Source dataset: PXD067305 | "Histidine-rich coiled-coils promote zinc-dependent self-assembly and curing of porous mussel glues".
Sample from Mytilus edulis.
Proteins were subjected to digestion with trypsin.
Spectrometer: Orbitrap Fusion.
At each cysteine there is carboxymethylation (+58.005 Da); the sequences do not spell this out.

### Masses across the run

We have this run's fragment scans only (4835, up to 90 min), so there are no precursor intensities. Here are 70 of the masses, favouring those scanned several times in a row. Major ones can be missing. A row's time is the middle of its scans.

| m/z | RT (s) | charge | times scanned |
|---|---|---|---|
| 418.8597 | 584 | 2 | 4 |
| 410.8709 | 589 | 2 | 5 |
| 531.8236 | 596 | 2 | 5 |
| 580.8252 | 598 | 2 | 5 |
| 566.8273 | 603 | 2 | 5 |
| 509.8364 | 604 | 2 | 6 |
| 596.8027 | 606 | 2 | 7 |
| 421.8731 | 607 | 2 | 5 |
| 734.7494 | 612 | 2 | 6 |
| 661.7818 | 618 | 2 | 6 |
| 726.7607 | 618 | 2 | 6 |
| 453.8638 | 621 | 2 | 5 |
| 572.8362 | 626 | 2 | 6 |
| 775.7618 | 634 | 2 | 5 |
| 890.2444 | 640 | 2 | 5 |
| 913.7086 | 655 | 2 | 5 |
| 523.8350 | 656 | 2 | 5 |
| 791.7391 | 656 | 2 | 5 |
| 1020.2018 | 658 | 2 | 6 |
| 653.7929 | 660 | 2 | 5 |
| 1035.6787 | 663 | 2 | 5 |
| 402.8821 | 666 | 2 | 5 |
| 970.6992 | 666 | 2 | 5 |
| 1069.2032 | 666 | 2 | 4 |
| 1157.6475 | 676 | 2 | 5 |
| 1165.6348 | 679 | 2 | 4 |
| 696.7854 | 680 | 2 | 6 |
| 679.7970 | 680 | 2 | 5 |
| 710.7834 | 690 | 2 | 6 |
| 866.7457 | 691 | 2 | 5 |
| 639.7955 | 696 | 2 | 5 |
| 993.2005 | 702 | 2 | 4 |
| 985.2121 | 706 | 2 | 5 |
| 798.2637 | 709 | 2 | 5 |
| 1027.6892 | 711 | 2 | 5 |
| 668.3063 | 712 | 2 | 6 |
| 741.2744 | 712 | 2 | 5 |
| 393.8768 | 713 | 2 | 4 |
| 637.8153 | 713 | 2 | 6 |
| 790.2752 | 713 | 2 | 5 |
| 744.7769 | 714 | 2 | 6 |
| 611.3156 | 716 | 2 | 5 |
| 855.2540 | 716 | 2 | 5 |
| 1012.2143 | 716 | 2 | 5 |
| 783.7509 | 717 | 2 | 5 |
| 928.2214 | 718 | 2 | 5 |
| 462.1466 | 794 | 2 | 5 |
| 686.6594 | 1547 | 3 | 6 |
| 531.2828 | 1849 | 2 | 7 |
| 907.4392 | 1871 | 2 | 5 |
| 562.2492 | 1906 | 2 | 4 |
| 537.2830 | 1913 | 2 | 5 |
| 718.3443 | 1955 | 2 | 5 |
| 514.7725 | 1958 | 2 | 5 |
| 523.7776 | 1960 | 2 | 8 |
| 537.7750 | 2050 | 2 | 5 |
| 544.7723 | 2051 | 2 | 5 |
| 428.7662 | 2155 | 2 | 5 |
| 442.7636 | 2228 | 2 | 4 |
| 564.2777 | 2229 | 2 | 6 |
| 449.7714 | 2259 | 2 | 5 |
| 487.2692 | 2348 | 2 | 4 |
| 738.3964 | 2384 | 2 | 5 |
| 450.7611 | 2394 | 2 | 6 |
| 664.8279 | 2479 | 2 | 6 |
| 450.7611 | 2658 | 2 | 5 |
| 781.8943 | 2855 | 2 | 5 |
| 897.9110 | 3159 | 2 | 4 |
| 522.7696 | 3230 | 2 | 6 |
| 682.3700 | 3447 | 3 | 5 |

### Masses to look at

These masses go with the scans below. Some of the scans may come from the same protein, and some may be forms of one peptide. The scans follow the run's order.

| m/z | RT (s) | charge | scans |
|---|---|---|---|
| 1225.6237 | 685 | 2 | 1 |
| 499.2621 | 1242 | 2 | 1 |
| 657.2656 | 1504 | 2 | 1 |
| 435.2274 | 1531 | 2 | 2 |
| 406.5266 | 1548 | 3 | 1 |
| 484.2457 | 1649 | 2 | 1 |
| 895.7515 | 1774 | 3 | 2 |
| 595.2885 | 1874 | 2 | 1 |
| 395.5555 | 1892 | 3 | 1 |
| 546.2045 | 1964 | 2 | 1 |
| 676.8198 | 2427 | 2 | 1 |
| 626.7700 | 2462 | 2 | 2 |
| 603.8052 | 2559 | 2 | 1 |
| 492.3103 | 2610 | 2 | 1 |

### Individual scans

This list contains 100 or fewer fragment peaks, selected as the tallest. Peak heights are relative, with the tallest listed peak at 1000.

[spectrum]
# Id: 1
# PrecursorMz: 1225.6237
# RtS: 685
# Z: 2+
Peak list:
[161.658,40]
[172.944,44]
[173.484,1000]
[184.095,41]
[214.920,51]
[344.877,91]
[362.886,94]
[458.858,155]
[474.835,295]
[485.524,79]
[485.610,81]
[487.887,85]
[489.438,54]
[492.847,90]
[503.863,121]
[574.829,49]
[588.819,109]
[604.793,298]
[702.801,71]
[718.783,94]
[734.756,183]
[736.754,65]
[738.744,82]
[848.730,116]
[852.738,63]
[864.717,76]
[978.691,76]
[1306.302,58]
Peak identities: none made
Best match: no confident match

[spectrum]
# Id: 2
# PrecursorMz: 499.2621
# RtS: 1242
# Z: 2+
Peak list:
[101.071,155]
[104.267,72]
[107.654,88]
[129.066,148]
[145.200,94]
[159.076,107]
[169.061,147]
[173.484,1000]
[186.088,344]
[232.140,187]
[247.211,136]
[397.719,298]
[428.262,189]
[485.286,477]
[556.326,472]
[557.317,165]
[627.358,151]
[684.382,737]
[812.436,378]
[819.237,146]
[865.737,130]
Peak identities:
- y8, 684.382
- y5, 485.286
- y6, 556.326
- y9, 812.436
- b2, 186.088
- y4, 428.262
- y2, 232.140
- imm Q, 101.071
- y7, 627.358
- int GA, 129.066
- b2-NH3, 169.061
Best match: GQQGAAGPVGR
P(correct): 0.99
Alternative assignments: none
Protein: Precollagen D (preCol-D, O44367)

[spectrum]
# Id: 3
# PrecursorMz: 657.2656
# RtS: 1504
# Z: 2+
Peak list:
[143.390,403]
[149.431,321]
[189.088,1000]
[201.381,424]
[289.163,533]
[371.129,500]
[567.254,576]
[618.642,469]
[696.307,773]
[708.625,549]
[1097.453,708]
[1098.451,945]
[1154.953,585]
Peak identities:
- a2, 189.088
- y10 13C, 1098.451
- y6, 696.307
- y10, 1097.453
- y5, 567.254
- y3, 289.163
Best match: SESDAQEYDGGR
P(correct): 0.90
Alternative assignments: none
Protein: protein disulfide-isomerase (MEDL_3783, A0A8S3PWP0)

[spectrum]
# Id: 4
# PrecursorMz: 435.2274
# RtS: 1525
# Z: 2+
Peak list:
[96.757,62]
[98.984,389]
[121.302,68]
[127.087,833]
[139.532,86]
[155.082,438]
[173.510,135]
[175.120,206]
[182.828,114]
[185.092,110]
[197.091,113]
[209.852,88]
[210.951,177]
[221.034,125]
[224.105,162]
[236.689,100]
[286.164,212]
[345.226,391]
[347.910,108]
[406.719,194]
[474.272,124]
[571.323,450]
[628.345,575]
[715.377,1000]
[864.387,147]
Peak identities:
- y7, 715.377
- a2, 127.087
- y6, 628.345
- y5, 571.323
- b2, 155.082
- y3, 345.226
- y5++, 286.164
- y1, 175.120
- y8++, 406.719
- b3-H2O, 224.105
- y4, 474.272
- int PS, 185.092
Best match: GPSGPQ[Deamidated]GLR
P(correct): 0.99
Alternative assignments: none
Protein: Nongradient byssal (O76271)

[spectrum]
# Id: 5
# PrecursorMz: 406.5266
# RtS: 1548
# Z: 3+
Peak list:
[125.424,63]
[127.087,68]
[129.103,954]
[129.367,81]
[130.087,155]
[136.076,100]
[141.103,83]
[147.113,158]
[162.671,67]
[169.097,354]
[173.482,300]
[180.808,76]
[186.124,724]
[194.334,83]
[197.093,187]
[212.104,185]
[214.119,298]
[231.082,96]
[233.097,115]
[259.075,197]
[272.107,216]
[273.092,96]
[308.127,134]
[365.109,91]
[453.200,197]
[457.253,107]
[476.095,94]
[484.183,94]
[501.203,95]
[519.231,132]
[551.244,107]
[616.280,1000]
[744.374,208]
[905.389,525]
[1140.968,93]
Peak identities:
- y5, 616.280
- y1-H2O, 129.103
- a2, 186.124
- y7, 905.389
- b2, 214.119
- y6, 744.374
- int PC, 259.075
- y7++, 453.200
- b2-NH3, 197.093
- int PN, 212.104
- y1, 147.113
- y1-NH3, 130.087
- y2, 308.127
- y4, 519.231
- y9-NH3++, 551.244
- int PC-CO, 231.082
Best match: VNVCKPNPCK
P(correct): 0.99
Alternative assignments: none
Protein: a variant or close relative of Foot protein 2 (fp-2, Q1XBT8)

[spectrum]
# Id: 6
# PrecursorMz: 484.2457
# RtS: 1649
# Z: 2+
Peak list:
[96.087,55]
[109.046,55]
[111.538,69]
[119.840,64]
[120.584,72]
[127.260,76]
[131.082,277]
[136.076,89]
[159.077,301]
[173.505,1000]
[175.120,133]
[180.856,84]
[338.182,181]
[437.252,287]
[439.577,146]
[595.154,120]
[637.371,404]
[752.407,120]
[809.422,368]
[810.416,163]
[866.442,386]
Peak identities:
- y5, 637.371
- y8, 866.442
- y7, 809.422
- b2, 159.077
- y3, 437.252
- a2, 131.082
- y2, 338.182
- y1, 175.120
- y6, 752.407
- imm Y, 136.076
Best match: TGGDTVVYR
P(correct): 0.99
Alternative assignments: none
Protein: Thioredoxin domain-containing protein (MEDL_37520, A0A8S3T177)

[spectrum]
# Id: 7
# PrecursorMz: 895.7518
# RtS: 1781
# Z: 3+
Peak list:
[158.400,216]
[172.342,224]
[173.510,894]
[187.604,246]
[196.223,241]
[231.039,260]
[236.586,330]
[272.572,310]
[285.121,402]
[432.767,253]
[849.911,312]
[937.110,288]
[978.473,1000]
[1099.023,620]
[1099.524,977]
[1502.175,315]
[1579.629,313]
Peak identities: none made
Best match: unassigned

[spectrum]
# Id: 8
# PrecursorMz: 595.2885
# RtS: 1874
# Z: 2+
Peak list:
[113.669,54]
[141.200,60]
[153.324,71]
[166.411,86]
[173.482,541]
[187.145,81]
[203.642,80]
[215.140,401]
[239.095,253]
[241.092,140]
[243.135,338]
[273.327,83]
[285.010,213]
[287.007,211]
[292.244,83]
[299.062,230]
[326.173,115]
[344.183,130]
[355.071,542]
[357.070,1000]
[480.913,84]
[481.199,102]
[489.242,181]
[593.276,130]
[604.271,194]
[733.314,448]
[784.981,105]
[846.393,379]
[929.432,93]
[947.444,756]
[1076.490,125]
Peak identities:
- y8, 947.444
- y6, 733.314
- a2, 215.140
- y7, 846.393
- b2, 243.135
- y5, 604.271
- y4, 489.242
- b3, 344.183
- y9, 1076.490
- b3-H2O, 326.173
- y8-H2O, 929.432
Best match: IETLEDENAR
P(correct): 0.99
Alternative assignments: none
Protein: Uncharacterized protein (MEDL_49925, A0A8S3TVE5)

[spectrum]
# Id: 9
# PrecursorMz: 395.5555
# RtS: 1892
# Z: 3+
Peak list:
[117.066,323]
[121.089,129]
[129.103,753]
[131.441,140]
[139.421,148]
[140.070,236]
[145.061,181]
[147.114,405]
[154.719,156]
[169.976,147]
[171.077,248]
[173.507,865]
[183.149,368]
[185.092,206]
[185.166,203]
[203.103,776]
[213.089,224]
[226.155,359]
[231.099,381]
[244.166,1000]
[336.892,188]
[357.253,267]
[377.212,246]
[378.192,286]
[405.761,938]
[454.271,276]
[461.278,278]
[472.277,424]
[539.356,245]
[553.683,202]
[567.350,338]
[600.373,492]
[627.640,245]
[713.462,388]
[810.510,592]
Peak identities:
- y2, 244.166
- y7++, 405.761
- int TE-CO, 203.103
- y1-H2O, 129.103
- y7, 810.510
- y5, 600.373
- y4, 472.277
- y1, 147.114
- y6, 713.462
- int TE, 231.099
- y2-H2O, 226.155
- int PLKDL, 567.350
- a2, 117.066
- y8-H2O++, 461.278
- y4-H2O, 454.271
- y3, 357.253
- int TE-H2O, 213.089
- b2, 145.061
Best match: GSTEPLKDLPK
P(correct): 0.99
Alternative assignments: none
Protein: protein disulfide-isomerase (MEDL_3783, A0A8S3PWP0)

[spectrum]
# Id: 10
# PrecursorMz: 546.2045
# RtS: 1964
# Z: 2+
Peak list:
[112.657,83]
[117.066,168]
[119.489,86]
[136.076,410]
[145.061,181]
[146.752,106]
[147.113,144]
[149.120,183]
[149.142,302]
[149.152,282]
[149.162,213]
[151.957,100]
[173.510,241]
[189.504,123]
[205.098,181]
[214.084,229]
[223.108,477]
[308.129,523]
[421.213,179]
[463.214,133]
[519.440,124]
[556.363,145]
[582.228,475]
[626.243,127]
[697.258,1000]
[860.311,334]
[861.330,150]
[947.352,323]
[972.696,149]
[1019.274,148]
Peak identities:
- y5, 697.258
- y2, 308.129
- y4, 582.228
- imm Y, 136.076
- y7, 947.352
- b3-H2O, 214.084
- b2, 145.061
- y3, 421.213
- a2, 117.066
- y1, 147.113
Best match: GSSYN[Deamidated]CICK
P(correct): 0.99
Alternative assignments: none
Protein: Foot protein 2 (fp-2, Q1XBT8)

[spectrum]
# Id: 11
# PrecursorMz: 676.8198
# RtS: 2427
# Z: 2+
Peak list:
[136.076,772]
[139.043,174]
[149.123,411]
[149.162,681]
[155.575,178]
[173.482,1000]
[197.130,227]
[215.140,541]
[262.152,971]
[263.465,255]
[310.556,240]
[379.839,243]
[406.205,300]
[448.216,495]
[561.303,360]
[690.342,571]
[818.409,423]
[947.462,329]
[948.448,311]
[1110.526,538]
Peak identities:
- y2, 262.152
- imm Y, 136.076
- y6, 690.342
- a2, 215.140
- y9, 1110.526
- y4, 448.216
- y7, 818.409
- y5, 561.303
- y8, 947.462
- b3, 406.205
Best match: ELYEQEIADSR
P(correct): 0.99
Alternative assignments: none
Protein: Uncharacterized protein (MEDL_49925, A0A8S3TVE5)

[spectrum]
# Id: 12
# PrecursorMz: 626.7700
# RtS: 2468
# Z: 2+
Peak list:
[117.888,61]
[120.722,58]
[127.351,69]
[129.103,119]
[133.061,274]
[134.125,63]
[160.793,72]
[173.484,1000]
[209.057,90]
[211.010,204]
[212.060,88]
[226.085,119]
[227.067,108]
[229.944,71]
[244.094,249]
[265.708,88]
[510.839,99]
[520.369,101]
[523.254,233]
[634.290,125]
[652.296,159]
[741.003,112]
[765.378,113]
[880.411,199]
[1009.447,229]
Peak identities:
- b2, 244.094
- y4, 523.254
- y8, 1009.447
- y7, 880.411
- y5, 652.296
- y5-H2O, 634.290
- y1-H2O, 129.103
- b2-H2O, 226.085
- y6, 765.378
- b2-NH3, 227.067
Best match: DQEDLEDFNK
P(correct): 0.99
Alternative assignments: none
Protein: EF-hand domain-containing protein (MEDL_62387, A0A8S3VAT8)

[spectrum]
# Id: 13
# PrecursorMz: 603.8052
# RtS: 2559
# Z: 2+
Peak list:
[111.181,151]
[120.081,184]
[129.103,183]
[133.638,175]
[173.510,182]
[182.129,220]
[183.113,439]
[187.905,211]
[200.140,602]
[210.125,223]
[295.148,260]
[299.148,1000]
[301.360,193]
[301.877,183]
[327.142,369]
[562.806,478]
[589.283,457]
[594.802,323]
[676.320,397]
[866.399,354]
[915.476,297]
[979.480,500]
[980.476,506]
Peak identities: none made
Best match: unknown

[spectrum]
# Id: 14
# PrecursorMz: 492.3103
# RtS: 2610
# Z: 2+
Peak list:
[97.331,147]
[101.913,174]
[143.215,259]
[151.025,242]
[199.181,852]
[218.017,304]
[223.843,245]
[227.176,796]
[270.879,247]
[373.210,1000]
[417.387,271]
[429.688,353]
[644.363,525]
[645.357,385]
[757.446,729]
Peak identities:
- y3, 373.210
- a2, 199.181
- b2, 227.176
- y7, 757.446
- y6, 644.363
Best match: ILILASPEK
P(correct): 0.90
Alternative assignments: none
Protein: Glycoside hydrolase family 5 domain-containing protein (MEDL_16535, A0A8S3QZ11)

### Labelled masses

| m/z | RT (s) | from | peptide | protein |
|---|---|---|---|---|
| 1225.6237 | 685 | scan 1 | unassigned | - |
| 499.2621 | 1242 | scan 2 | GQQGAAGPVGR | preCol-D |
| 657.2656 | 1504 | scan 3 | SESDAQEYDGGR | protein disulfide-isomerase (A0A8S3PWP0) |
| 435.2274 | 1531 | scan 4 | GPSGPQ[Deamidated]GLR | Nongradient byssal (O76271) |
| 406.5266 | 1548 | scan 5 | VNVCKPNPCK | a variant or close relative of fp-2 |
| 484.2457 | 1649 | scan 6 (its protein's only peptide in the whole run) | TGGDTVVYR | Thioredoxin domain-containing protein (A0A8S3T177) (rests on one peptide) |
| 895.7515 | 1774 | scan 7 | unassigned | - |
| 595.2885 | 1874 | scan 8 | IETLEDENAR | Uncharacterized protein (A0A8S3TVE5) |
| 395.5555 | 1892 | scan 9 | GSTEPLKDLPK | protein disulfide-isomerase (A0A8S3PWP0) |
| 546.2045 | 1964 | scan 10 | GSSYN[Deamidated]CICK | fp-2 |
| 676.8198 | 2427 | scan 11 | ELYEQEIADSR | Uncharacterized protein (A0A8S3TVE5) |
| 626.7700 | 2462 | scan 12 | DQEDLEDFNK | EF-hand domain-containing protein (A0A8S3VAT8) |
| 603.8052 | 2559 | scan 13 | unassigned | - |
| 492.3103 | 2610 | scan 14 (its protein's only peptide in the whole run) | ILILASPEK | Glycoside hydrolase family 5 domain-containing protein (A0A8S3QZ11) (rests on one peptide) |

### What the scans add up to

- Scans 3 and 9: 2 peptides of protein disulfide-isomerase (MEDL_3783, A0A8S3PWP0). These scans cover residues 102-113 and 250-260 of its 294 residues.
- Scans 5 and 10: 2 peptides of Foot protein 2 (fp-2, Q1XBT8) or of its close relatives.
- Scans 8 and 11: 2 peptides of Uncharacterized protein (MEDL_49925, A0A8S3TVE5). These scans cover residues 129-139 and 205-214 of its 590 residues.